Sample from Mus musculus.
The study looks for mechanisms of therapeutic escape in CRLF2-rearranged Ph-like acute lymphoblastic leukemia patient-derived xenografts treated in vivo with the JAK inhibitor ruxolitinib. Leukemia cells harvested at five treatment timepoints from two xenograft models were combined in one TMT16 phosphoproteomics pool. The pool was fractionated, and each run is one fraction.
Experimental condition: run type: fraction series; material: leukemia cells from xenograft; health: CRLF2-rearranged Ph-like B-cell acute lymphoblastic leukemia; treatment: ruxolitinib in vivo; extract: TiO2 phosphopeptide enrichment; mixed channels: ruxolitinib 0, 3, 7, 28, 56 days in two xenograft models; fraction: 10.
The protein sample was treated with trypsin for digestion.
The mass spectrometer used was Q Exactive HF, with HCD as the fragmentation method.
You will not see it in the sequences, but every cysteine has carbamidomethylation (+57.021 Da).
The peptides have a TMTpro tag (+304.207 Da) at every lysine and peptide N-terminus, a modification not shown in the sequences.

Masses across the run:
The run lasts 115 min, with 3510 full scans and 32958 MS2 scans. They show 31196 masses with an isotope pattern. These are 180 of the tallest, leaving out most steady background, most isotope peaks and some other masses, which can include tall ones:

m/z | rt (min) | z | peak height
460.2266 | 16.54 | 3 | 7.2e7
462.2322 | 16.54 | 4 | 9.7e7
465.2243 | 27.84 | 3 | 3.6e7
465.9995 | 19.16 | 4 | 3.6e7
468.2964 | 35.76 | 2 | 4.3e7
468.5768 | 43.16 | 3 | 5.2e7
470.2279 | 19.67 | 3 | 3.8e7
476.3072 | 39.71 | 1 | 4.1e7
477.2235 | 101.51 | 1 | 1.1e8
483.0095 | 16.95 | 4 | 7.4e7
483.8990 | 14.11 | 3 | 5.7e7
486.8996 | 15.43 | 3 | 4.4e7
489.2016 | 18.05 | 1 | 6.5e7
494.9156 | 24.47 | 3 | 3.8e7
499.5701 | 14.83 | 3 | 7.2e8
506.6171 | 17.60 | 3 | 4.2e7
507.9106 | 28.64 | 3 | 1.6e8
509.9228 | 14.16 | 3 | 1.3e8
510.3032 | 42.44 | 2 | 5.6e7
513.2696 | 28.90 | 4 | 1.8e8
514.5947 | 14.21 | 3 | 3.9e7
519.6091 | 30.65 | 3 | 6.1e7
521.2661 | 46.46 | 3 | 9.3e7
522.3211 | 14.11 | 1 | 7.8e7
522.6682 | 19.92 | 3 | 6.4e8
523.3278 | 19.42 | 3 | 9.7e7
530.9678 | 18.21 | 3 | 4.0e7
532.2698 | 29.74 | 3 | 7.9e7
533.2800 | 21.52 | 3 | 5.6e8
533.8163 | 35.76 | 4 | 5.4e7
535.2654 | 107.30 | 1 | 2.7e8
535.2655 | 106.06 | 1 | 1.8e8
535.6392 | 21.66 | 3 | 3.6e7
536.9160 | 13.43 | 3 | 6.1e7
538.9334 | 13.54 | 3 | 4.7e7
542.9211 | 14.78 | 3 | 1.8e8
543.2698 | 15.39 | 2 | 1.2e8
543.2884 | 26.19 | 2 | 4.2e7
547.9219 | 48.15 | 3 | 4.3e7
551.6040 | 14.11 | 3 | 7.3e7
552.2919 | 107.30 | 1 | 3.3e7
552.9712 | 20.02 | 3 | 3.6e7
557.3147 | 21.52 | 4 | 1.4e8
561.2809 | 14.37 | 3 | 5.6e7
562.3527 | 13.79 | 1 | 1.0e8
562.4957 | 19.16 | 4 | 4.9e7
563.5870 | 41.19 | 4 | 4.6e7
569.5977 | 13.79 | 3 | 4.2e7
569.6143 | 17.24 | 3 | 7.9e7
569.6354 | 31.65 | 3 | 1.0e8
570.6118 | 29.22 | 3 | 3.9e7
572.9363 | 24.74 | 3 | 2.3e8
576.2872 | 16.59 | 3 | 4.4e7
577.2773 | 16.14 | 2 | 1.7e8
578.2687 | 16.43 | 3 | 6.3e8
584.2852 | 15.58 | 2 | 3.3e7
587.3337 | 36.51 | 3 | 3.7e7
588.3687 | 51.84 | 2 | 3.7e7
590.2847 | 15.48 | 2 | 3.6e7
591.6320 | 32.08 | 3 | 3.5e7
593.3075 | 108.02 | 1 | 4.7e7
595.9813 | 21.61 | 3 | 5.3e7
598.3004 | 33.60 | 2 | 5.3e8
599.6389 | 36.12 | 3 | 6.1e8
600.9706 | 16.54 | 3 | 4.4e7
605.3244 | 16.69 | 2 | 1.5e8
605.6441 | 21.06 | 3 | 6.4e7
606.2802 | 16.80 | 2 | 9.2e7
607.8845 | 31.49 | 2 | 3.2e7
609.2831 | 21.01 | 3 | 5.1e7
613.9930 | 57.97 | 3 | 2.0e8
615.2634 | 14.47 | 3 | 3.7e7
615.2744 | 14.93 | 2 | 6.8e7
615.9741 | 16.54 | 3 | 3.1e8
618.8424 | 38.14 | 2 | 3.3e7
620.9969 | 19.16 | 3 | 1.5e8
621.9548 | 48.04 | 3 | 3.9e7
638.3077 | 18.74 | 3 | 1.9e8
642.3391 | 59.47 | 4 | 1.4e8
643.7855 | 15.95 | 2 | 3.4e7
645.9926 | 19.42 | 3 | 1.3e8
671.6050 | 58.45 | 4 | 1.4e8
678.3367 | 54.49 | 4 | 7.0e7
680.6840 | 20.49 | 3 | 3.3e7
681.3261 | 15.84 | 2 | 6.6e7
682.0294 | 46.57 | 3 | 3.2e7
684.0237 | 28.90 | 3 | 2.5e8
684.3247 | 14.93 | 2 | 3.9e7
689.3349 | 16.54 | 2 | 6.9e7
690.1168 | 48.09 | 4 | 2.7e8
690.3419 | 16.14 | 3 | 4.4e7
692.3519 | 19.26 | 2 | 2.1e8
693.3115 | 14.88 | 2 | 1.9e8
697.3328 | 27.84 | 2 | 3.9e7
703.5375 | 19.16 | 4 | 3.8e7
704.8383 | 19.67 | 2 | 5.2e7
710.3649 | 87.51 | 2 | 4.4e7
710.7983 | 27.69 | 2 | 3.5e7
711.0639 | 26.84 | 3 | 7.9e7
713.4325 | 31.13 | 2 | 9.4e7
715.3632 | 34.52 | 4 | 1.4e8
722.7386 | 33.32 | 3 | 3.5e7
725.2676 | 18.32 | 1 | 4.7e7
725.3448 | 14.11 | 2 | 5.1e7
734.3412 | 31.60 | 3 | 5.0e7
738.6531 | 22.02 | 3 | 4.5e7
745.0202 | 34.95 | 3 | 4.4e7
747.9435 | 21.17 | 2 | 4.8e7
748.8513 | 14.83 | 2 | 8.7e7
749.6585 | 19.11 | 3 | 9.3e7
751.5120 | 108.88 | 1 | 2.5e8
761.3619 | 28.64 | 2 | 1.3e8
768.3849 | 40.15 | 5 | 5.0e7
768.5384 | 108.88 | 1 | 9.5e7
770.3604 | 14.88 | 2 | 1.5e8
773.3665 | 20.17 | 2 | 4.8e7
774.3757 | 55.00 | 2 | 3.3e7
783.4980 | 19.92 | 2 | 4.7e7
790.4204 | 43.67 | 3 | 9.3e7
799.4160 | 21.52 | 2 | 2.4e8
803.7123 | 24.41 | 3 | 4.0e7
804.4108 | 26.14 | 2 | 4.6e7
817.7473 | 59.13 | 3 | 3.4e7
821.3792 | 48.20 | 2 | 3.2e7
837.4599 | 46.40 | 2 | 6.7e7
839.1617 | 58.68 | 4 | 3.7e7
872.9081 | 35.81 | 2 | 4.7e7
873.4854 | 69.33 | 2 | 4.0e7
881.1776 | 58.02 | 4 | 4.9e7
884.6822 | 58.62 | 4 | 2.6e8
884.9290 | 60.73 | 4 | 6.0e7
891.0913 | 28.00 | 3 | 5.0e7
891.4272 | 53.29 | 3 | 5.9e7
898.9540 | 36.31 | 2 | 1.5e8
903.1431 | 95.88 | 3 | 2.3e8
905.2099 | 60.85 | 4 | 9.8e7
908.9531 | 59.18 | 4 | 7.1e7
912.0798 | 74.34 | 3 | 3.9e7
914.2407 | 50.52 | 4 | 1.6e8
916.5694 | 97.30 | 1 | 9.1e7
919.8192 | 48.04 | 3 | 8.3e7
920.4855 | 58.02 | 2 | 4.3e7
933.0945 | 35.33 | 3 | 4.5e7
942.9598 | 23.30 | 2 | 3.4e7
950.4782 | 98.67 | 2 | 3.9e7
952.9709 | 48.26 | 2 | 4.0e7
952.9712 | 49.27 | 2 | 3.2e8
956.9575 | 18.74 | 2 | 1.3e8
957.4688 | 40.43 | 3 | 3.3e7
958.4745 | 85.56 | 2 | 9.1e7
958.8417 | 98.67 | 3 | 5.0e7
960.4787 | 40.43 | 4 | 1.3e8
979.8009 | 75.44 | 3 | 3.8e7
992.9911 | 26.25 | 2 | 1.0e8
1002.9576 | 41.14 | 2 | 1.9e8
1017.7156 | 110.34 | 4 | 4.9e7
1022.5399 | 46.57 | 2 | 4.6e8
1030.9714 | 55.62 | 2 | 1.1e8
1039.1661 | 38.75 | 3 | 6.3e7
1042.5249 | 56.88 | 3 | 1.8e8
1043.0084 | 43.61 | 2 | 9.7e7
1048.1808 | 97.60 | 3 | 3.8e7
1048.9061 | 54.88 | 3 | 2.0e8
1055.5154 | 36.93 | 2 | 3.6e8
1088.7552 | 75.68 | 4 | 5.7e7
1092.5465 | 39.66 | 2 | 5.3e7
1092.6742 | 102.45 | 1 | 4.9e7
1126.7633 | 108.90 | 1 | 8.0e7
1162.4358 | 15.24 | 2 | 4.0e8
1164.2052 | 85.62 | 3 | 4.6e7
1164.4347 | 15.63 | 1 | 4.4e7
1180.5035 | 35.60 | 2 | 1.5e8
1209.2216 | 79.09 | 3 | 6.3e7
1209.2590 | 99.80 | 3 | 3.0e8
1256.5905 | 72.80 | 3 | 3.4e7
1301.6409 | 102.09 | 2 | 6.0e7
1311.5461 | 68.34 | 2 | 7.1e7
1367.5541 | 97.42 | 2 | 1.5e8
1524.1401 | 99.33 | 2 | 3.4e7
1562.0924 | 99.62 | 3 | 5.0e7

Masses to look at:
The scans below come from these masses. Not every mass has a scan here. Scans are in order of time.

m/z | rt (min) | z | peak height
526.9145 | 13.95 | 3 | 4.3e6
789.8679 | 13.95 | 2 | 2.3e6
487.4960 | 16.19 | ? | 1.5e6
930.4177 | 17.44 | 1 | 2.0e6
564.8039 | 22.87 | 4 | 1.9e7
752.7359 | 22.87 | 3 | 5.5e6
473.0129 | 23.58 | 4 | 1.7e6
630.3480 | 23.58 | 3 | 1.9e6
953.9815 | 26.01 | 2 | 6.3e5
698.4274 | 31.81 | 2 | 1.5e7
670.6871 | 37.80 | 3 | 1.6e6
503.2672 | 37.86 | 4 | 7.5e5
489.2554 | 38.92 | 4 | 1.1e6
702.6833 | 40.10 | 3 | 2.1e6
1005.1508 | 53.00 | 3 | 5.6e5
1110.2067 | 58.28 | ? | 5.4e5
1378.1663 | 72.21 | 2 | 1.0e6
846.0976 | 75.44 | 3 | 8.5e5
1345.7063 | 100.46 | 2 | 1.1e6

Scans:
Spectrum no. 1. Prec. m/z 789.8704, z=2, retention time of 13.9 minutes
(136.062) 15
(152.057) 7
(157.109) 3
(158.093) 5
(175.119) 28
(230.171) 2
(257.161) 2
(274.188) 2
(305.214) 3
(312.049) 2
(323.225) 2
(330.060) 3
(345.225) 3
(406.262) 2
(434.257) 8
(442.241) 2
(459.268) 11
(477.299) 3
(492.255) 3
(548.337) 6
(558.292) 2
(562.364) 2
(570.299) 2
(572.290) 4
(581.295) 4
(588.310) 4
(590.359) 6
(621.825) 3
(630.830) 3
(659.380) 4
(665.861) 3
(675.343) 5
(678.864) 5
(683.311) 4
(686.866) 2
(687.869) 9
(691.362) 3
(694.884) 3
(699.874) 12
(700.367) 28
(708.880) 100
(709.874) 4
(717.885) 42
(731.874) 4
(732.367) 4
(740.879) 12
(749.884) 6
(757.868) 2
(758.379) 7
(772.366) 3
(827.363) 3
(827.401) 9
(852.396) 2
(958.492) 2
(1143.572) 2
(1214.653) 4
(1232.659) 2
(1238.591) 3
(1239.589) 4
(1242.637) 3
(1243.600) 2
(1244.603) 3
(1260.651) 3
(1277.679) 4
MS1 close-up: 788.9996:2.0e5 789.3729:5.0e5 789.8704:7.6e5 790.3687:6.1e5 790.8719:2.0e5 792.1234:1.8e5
Fragment ions:
157.109 → y1-H2O
158.093 → y1-NH3
175.119 → y1
257.161 → y2-NH3
274.188 → y2
305.214 → whole tag
345.225 → y3
406.262 → a1
434.257 → b1
442.241 → y4-NH3
459.268 → y4
562.364 → a2
570.299 → y5-H2O
588.310 → y5
590.359 → b2
659.380 → b3-H3PO4
675.343 → y6
740.879 → p-H3PO4^2
757.868 → p-CH4SO^2
758.379 → y7-CH4SO
Rank 1: ERS(ph)M(ox)SENAVR - fairly high, 95%

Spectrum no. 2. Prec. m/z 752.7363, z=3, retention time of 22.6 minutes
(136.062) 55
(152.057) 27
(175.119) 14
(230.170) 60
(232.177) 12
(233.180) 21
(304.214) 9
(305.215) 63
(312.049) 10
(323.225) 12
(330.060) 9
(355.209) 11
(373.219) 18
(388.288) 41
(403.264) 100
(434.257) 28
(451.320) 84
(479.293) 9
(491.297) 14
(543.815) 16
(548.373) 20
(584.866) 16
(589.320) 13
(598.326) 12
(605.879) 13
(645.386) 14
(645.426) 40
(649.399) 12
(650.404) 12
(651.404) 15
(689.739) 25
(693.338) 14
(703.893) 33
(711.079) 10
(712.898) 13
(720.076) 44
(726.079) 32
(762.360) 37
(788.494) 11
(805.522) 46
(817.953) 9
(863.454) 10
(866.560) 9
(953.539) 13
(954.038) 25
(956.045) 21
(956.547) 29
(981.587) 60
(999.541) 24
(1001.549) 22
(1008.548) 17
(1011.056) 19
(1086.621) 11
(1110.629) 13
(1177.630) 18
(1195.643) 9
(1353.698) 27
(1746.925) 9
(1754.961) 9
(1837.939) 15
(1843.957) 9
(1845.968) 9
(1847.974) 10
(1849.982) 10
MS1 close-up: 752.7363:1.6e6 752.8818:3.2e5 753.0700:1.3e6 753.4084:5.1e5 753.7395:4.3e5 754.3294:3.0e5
Fragment ions:
304.214 → y2^2
305.215 → whole tag
355.209 → internal-PTR
403.264 → y4^2
434.257 → b1
451.320 → y1
491.297 → b3^2
589.320 → y7-H3PO4^2
720.076 → p-H3PO4^3
788.494 → y4-NH3
805.522 → y4
866.560 → b2
981.587 → b3
1110.629 → b4
1177.630 → y7-H3PO4
1353.698 → b6-H3PO4
Rank 1: EKDECT(ph)PTRK - high, 99%

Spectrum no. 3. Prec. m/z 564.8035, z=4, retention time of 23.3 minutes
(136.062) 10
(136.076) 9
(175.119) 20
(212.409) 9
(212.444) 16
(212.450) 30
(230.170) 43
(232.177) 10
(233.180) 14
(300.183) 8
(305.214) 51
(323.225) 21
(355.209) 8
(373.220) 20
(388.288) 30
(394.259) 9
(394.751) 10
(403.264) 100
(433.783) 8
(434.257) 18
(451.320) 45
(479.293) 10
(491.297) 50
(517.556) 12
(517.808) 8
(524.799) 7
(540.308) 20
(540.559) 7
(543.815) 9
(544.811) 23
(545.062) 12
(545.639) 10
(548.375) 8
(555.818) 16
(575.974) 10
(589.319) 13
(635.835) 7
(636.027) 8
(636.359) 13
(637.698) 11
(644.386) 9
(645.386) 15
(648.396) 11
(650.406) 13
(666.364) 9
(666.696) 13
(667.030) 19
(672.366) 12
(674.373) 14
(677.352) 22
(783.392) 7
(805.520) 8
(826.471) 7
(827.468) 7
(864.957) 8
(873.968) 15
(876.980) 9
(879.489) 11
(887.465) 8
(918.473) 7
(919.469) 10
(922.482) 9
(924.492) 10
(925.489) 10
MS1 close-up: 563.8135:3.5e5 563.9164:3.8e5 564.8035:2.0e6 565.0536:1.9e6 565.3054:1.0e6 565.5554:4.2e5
The same neutral mass as scan 2, in a different charge state. The peaks in common include scan 2's b1, b3^2, y1, y4 and y4^2.
Fragment ions:
305.214 → whole tag
355.209 → internal-PTR
394.259 → y4-H2O^2
394.751 → y4-NH3^2
403.264 → y4^2
433.783 → b2^2
434.257 → b1
451.320 → y1
491.297 → b3^2
524.799 → y6-H3PO4^2
540.308 → p-H3PO4^4
540.559 → p-H3PO4^4 isotope
555.818 → b4^2
589.319 → y7-H3PO4^2
635.835 → b5^2
677.352 → b6-H3PO4^2
805.520 → y4
Rank 1: EKDECT(ph)PTRK - high, 99%

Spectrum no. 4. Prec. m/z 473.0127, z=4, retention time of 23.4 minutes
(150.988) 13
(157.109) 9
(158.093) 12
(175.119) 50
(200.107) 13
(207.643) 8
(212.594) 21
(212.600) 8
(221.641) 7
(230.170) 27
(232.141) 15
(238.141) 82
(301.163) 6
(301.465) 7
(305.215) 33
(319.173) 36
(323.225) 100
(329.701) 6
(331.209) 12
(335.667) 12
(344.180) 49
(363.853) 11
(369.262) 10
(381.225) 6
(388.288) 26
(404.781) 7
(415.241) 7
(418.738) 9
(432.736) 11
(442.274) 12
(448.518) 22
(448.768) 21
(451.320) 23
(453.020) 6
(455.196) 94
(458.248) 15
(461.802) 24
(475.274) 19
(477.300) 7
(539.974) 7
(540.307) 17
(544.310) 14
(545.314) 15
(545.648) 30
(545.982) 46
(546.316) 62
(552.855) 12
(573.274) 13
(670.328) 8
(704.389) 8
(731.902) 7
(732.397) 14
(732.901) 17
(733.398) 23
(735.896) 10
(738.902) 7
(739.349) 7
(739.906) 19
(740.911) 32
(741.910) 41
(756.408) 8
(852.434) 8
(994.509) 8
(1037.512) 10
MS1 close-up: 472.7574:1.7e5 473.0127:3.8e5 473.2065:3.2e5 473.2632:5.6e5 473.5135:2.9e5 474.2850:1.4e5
Fragment ions:
157.109 → y1-H2O
158.093 → y1-NH3
175.119 → y1
238.141 → y4^2
301.163 → y3-H2O
305.215 → whole tag
319.173 → y3
335.667 → y6-NH3^2
344.180 → y6^2
369.262 → b1^2
404.781 → b2^2
448.518 → p-H3PO4^4
448.768 → p-H3PO4^4 isotope
458.248 → y4-NH3
461.802 → b3^2
475.274 → y4
552.855 → b5-H3PO4^2
573.274 → y5-NH3
670.328 → y6-NH3
Rank 1: KANLS(ph)PDRGSR - high, 99%

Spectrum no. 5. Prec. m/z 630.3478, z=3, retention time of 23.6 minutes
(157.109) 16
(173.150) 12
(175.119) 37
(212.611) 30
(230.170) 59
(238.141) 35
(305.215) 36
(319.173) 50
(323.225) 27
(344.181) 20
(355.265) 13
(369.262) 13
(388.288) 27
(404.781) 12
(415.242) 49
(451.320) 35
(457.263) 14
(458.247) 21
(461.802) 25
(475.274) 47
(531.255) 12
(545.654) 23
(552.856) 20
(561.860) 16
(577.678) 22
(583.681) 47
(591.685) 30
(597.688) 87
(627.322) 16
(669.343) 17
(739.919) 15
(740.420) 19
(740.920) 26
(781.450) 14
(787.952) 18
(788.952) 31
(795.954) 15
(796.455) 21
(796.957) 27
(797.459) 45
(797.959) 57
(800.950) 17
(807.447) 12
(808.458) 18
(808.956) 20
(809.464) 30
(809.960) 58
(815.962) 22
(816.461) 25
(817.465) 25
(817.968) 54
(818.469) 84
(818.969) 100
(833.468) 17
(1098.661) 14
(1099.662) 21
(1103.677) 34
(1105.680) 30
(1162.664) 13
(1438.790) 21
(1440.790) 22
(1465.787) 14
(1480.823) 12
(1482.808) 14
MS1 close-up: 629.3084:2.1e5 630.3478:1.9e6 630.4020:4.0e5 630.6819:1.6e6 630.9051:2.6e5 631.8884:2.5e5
Same neutral mass as scan 4, in a different charge state and at about the same time. The peaks in common include scan 4's b1^2, b2^2, b3^2, y1, y3, y4, y4^2 and y6^2.
Fragment ions:
157.109 → y1-H2O
175.119 → y1
238.141 → y4^2
305.215 → whole tag
319.173 → y3
344.181 → y6^2
369.262 → b1^2
404.781 → b2^2
457.263 → y4-H2O
458.247 → y4-NH3
461.802 → b3^2
475.274 → y4
552.856 → b5-H3PO4^2
597.688 → p-H3PO4^3
669.343 → y6-H2O
Rank 1: KANLS(ph)PDRGSR - high, 99%

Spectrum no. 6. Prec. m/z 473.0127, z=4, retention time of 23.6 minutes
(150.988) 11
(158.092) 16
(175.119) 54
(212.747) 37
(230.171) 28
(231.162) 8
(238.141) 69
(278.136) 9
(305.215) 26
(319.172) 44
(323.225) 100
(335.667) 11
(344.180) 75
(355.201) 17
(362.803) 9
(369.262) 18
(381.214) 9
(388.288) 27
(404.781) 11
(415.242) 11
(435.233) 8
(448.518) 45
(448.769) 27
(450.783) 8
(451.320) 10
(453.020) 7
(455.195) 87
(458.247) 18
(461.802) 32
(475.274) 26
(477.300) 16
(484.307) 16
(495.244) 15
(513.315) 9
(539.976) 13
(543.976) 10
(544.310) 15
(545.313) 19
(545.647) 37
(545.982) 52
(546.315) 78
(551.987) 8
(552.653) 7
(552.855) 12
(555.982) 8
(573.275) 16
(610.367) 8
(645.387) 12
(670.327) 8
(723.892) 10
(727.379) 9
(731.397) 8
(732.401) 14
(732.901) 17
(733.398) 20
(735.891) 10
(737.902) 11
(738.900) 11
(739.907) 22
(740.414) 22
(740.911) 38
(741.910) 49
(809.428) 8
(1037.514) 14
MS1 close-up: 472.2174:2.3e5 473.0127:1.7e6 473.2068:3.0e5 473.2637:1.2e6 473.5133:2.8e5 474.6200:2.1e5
The same precursor as scan 4 and at about the same time. The peaks in common include that scan's b1^2, b2^2, b3^2, y1, y3, y4, y4^2 and y6^2.
Fragment ions:
158.092 → y1-NH3
175.119 → y1
238.141 → y4^2
305.215 → whole tag
319.172 → y3
335.667 → y6-NH3^2
344.180 → y6^2
369.262 → b1^2
404.781 → b2^2
435.233 → y8-H3PO4^2
448.518 → p-H3PO4^4
448.769 → p-H3PO4^4 isotope
458.247 → y4-NH3
461.802 → b3^2
475.274 → y4
552.855 → b5-H3PO4^2
573.275 → y5-NH3
670.327 → y6-NH3
Rank 1: KANLS(ph)PDRGSR - high, 99%

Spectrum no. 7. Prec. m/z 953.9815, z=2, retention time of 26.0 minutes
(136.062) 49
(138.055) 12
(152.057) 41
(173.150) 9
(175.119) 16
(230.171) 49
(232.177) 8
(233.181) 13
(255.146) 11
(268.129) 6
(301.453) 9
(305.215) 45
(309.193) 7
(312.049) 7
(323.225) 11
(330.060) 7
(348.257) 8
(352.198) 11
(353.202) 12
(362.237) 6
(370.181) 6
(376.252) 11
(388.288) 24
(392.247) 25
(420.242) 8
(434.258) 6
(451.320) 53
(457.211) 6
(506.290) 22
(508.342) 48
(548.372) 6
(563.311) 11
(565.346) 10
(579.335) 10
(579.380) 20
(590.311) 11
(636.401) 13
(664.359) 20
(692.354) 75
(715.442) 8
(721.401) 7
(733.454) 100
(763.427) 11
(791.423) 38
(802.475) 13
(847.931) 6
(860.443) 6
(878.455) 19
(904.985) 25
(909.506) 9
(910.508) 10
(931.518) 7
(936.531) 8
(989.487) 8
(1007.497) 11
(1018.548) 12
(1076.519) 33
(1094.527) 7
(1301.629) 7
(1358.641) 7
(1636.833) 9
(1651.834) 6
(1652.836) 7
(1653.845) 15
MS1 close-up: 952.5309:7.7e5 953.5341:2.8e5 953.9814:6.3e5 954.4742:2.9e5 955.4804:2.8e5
Fragment ions:
305.215 → whole tag
392.247 → b1
451.320 → y1
506.290 → b2
508.342 → y2
563.311 → b3
579.380 → y3
636.401 → y4
664.359 → a4
692.354 → b4
733.454 → y5
763.427 → a5
791.423 → b5
802.475 → y6-H3PO4
860.443 → b6-H2O
878.455 → b6
904.985 → p-H3PO4^2
931.518 → y7-H3PO4
989.487 → b7-H2O
1007.497 → b7
1018.548 → y8-H3PO4
1076.519 → b8-H3PO4
1301.629 → b11-H3PO4
1358.641 → b12-H3PO4
Rank 1: SNGEVSES(ph)PGAGK - fairly high, 90%

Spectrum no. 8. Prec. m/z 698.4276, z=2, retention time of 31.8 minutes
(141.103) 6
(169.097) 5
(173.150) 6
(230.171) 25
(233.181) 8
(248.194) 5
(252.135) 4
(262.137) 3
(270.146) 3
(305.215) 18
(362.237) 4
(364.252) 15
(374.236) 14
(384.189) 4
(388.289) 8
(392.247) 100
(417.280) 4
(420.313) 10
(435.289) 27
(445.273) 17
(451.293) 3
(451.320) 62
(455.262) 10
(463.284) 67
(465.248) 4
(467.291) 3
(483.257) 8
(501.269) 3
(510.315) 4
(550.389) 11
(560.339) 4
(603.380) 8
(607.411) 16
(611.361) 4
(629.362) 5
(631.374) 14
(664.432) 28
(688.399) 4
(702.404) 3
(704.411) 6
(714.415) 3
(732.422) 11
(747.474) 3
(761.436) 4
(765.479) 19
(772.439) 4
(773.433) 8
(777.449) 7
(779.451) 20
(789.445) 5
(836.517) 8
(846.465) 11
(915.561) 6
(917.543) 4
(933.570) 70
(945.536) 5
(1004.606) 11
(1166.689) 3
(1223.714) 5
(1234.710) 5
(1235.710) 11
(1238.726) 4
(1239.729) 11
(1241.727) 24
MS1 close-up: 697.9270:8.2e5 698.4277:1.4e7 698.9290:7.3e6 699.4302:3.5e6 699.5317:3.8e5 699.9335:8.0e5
Fragment ions:
141.103 → internal-AP-CO
169.097 → internal-AP
252.135 → internal-PAT-H2O
270.146 → internal-PAT
305.215 → whole tag
364.252 → a1
374.236 → y5-H2O^2
384.189 → internal-PATGG
392.247 → b1
435.289 → a2
445.273 → b2-H2O
451.320 → y1
463.284 → b2
467.291 → y7^2
483.257 → internal-PATGGV
550.389 → y2
560.339 → b3
603.380 → a4
607.411 → y3
631.374 → b4
664.432 → y4
714.415 → b5-H2O
732.422 → b5
747.474 → y5-H2O
765.479 → y5
789.445 → b6
836.517 → y6
846.465 → b7
915.561 → y7-H2O
917.543 → a8
933.570 → y7
945.536 → b8
1004.606 → y8
Rank 1: SAPATGGVK - high, 99%

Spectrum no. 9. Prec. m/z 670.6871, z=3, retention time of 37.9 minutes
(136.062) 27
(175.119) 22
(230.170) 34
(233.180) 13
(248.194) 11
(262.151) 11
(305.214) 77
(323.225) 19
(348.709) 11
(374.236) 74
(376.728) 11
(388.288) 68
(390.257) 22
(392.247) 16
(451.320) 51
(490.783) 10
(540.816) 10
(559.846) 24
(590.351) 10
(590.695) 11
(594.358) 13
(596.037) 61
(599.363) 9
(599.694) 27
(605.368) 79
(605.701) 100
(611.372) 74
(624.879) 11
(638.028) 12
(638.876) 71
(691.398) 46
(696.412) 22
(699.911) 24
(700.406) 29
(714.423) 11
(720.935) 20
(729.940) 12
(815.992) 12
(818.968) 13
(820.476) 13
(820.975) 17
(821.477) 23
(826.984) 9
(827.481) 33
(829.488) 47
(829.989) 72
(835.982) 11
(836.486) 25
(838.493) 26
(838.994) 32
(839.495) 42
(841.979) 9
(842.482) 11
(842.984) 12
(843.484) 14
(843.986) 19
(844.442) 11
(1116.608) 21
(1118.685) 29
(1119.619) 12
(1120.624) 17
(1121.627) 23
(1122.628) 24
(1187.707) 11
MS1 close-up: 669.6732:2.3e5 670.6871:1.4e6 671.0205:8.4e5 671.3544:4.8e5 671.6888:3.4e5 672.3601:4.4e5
Fragment ions:
305.214 → whole tag
390.257 → y4^2
451.320 → y1
559.846 → y7^2
594.358 → y8-H3PO4^2
638.028 → p-H3PO4^3
720.935 → y10-H3PO4^2
1118.685 → y7
1187.707 → y8-H3PO4
Rank 1: S(ph)PRS(ph)PLEATRK - fairly high, 90%

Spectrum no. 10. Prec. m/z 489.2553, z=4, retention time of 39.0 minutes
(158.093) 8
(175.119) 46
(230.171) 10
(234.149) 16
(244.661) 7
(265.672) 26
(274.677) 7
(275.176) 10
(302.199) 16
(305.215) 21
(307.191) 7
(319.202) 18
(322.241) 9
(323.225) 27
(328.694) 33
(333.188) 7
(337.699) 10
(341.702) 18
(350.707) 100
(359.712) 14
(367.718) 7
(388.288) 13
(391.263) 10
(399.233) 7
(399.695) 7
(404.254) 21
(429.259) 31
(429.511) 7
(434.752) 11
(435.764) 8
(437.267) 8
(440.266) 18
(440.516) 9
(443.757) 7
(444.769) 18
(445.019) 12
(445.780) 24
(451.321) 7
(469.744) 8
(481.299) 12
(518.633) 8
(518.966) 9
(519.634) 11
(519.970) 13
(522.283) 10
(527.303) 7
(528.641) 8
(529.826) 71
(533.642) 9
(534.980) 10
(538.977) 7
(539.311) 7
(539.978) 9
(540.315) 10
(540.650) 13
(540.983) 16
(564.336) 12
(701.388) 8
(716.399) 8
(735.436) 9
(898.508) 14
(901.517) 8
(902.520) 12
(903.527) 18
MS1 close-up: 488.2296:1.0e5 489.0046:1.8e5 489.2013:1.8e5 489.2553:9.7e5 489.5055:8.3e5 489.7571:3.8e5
Fragment ions:
158.093 → y1-NH3
175.119 → y1
265.672 → b2-H3PO4^2
305.215 → whole tag
399.695 → b4-H3PO4^2
437.267 → y4-NH3^2
445.780 → y4^2
481.299 → y5^2
529.826 → y6^2
564.336 → y7-H3PO4^2
Rank 1: S(ph)RTS(ph)PAPWKR - medium, 80%; SRT(ph)S(ph)PAPWKR - very low, 15%

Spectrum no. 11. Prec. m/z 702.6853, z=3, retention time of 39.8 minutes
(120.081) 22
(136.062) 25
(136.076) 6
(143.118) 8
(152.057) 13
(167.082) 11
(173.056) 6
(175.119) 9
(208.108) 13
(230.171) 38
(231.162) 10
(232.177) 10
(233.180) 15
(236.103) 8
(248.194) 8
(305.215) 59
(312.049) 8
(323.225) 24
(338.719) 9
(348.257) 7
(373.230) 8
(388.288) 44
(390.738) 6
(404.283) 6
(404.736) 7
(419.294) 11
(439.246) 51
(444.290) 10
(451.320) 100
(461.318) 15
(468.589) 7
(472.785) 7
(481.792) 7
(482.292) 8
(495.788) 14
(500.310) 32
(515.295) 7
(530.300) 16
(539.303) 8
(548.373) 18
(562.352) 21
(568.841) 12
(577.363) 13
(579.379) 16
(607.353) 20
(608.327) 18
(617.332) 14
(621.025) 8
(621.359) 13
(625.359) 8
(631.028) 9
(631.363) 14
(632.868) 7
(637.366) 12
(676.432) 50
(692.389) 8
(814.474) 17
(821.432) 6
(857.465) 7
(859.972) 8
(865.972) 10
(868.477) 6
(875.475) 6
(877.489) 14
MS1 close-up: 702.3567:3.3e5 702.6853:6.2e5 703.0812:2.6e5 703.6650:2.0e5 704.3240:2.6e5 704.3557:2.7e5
Fragment ions:
136.076 → imm. Y
231.162 → b1^2
305.215 → whole tag
338.719 → y3^2
373.230 → y4-H3PO4^2
404.736 → b4^2
439.246 → b5-H3PO4^2
451.320 → y1
461.318 → b1
495.788 → b6-H3PO4^2
539.303 → b7-H3PO4^2
562.352 → y2-NH3
579.379 → y2
607.353 → b2-NH3
676.432 → y3
877.489 → b5-H3PO4
Rank 1: RYPSS(ph)ISSS(ph)PQK picked at isotope +1 - medium, 80%; RYPSS(ph)ISS(ph)SPQK picked at isotope +1 - very low, 5%

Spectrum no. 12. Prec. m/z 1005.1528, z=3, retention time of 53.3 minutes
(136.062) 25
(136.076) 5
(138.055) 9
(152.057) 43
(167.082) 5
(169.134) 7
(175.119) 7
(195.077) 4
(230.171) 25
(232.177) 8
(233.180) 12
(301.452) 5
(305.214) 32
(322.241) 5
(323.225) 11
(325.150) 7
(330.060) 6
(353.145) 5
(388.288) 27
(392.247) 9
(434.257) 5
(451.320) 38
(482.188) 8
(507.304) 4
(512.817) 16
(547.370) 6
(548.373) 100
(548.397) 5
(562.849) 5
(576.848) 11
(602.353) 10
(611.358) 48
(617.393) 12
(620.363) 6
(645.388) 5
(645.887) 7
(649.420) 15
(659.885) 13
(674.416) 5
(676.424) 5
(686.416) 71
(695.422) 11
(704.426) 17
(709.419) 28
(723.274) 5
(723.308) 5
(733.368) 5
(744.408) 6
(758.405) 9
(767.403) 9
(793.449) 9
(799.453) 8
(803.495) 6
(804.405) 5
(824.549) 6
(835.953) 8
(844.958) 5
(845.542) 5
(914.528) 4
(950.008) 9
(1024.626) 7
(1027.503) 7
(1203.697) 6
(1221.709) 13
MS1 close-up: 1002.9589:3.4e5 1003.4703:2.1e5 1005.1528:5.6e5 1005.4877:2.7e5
Fragment ions:
305.214 → whole tag
392.247 → b1
451.320 → y1
512.817 → b4^2
548.373 → y2
576.848 → b5^2
611.358 → b6-H3PO4^2
617.393 → y3-H3PO4
659.885 → b7-H3PO4^2
704.426 → y4-H3PO4
709.419 → b8-H3PO4^2
758.405 → b8^2
803.495 → y5-H3PO4
824.549 → b2
1024.626 → b4
1221.709 → b6-H3PO4
Rank 1: SKAEQS(ph)PVSS(ph)DVEVSS(ph)PK - low, 55%; SKAEQS(ph)PVS(ph)SDVEVSS(ph)PK - very low, 30%; SKAEQS(ph)PVSS(ph)DVEVS(ph)SPK - very low, 5%

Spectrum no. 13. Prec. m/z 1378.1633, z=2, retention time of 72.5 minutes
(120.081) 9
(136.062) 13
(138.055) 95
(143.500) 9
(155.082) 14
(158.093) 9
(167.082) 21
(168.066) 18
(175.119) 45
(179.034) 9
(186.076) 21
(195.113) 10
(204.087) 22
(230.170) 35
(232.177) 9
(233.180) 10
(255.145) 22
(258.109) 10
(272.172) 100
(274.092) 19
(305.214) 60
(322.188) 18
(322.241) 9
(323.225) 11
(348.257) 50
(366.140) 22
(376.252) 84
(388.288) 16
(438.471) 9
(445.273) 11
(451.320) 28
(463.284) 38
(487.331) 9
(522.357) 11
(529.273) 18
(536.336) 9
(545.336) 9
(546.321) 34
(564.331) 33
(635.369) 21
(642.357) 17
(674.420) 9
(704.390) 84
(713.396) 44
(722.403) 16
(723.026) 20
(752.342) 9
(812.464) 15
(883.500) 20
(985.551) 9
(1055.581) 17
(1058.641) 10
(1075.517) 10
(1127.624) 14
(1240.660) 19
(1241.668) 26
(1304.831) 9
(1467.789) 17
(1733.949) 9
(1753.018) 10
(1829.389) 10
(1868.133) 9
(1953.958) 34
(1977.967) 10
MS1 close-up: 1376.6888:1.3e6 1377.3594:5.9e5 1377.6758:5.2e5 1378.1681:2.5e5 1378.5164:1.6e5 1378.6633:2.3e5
Fragment ions: none
Rank 1: no peptide assigned

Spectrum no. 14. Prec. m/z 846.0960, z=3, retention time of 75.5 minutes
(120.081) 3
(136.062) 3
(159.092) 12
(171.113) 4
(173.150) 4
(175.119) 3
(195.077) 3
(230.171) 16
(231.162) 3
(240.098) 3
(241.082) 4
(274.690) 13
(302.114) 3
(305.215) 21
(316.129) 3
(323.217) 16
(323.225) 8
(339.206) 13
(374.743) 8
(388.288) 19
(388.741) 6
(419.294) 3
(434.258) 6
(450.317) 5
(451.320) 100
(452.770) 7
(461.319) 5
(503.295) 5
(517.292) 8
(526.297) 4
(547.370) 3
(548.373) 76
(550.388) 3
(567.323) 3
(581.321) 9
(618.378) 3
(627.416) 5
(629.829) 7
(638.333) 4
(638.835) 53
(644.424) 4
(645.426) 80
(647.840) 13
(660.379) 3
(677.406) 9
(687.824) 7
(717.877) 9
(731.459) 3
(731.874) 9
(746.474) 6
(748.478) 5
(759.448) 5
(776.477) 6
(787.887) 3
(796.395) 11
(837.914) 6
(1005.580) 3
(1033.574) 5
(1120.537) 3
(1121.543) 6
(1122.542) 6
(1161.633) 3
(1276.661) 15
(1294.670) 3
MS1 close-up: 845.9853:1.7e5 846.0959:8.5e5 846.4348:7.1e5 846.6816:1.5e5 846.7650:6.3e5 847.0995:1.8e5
Fragment ions:
120.081 → imm. F
159.092 → imm. W
231.162 → b1^2
274.690 → y2^2
302.114 → internal-DW
305.215 → whole tag
316.129 → internal-WE
323.217 → y3^2
339.206 → b3-H3PO4^2
388.741 → b4-H3PO4^2
451.320 → y1
452.770 → b5-H3PO4^2
461.319 → b1
517.292 → b6-H3PO4^2
548.373 → y2
581.321 → b7-H3PO4^2
627.416 → y3-H2O
638.835 → b8-H3PO4^2
645.426 → y3
677.406 → b3-H3PO4
687.824 → b8^2
731.874 → b9-H3PO4^2
746.474 → y4
776.477 → b4-H3PO4
796.395 → b10-H3PO4^2
1033.574 → b6-H3PO4
1161.633 → b7-H3PO4
1276.661 → b8-H3PO4
Rank 1: RFS(ph)VQEQDWETTPPK - high, 99%

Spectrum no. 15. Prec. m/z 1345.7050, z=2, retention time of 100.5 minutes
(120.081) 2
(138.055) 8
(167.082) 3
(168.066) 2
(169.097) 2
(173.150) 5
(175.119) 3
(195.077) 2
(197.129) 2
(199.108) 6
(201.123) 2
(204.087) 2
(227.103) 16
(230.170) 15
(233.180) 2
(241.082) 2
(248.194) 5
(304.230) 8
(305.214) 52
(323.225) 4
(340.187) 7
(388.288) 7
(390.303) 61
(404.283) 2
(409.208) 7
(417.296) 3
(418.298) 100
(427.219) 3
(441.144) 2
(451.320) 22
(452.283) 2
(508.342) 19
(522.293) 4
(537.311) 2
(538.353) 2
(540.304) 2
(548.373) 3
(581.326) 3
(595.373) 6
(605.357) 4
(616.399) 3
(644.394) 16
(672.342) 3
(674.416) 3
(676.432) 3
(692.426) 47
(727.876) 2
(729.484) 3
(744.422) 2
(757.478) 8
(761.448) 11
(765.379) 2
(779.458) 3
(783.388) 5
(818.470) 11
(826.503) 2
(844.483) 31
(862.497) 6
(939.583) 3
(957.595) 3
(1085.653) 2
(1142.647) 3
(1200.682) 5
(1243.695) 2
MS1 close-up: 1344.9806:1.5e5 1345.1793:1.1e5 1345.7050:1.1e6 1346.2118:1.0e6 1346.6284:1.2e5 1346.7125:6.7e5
Fragment ions:
199.108 → internal-PE-CO
201.123 → internal-IS
227.103 → internal-PE
305.214 → whole tag
340.187 → internal-PEI
390.303 → a1
418.298 → b1
427.219 → internal-PEIS
451.320 → y1
508.342 → y2
540.304 → internal-PEISI
595.373 → y3
616.399 → a3
644.394 → b3
674.416 → y4-H2O
692.426 → y4
729.484 → a4
757.478 → b4
761.448 → y5-H3PO4
826.503 → b5-H2O
862.497 → y6-H3PO4
939.583 → b6-H2O
957.595 → b6
1085.653 → b7
1200.682 → b8
Rank 1: IPEISIQDMTAQVTS(ph)PSGK - medium, 65%; IPEISIQDMTAQVT(ph)SPSGK - very low, 30%

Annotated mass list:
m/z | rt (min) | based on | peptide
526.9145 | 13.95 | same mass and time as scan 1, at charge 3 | ERS(ph)M(ox)SENAVR
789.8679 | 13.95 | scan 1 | ERS(ph)M(ox)SENAVR
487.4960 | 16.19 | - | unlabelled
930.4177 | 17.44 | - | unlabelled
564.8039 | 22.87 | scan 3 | EKDECT(ph)PTRK
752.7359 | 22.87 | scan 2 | EKDECT(ph)PTRK
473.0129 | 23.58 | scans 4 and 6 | KANLS(ph)PDRGSR
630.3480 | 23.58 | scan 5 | KANLS(ph)PDRGSR
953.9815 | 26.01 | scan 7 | SNGEVSES(ph)PGAGK
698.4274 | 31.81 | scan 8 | SAPATGGVK
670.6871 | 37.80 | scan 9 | S(ph)PRS(ph)PLEATRK
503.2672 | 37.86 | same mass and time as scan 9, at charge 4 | S(ph)PRS(ph)PLEATRK
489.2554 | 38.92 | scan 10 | S(ph)RTS(ph)PAPWKR (site uncertain)
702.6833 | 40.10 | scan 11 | RYPSS(ph)ISSS(ph)PQK picked at isotope +1 (site uncertain)
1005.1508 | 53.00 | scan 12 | SKAEQS(ph)PVSS(ph)DVEVSS(ph)PK (site uncertain)
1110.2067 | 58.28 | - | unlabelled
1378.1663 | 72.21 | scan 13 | unlabelled
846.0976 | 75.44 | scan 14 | RFS(ph)VQEQDWETTPPK
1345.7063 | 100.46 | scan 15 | IPEISIQDMTAQVTS(ph)PSGK (site uncertain)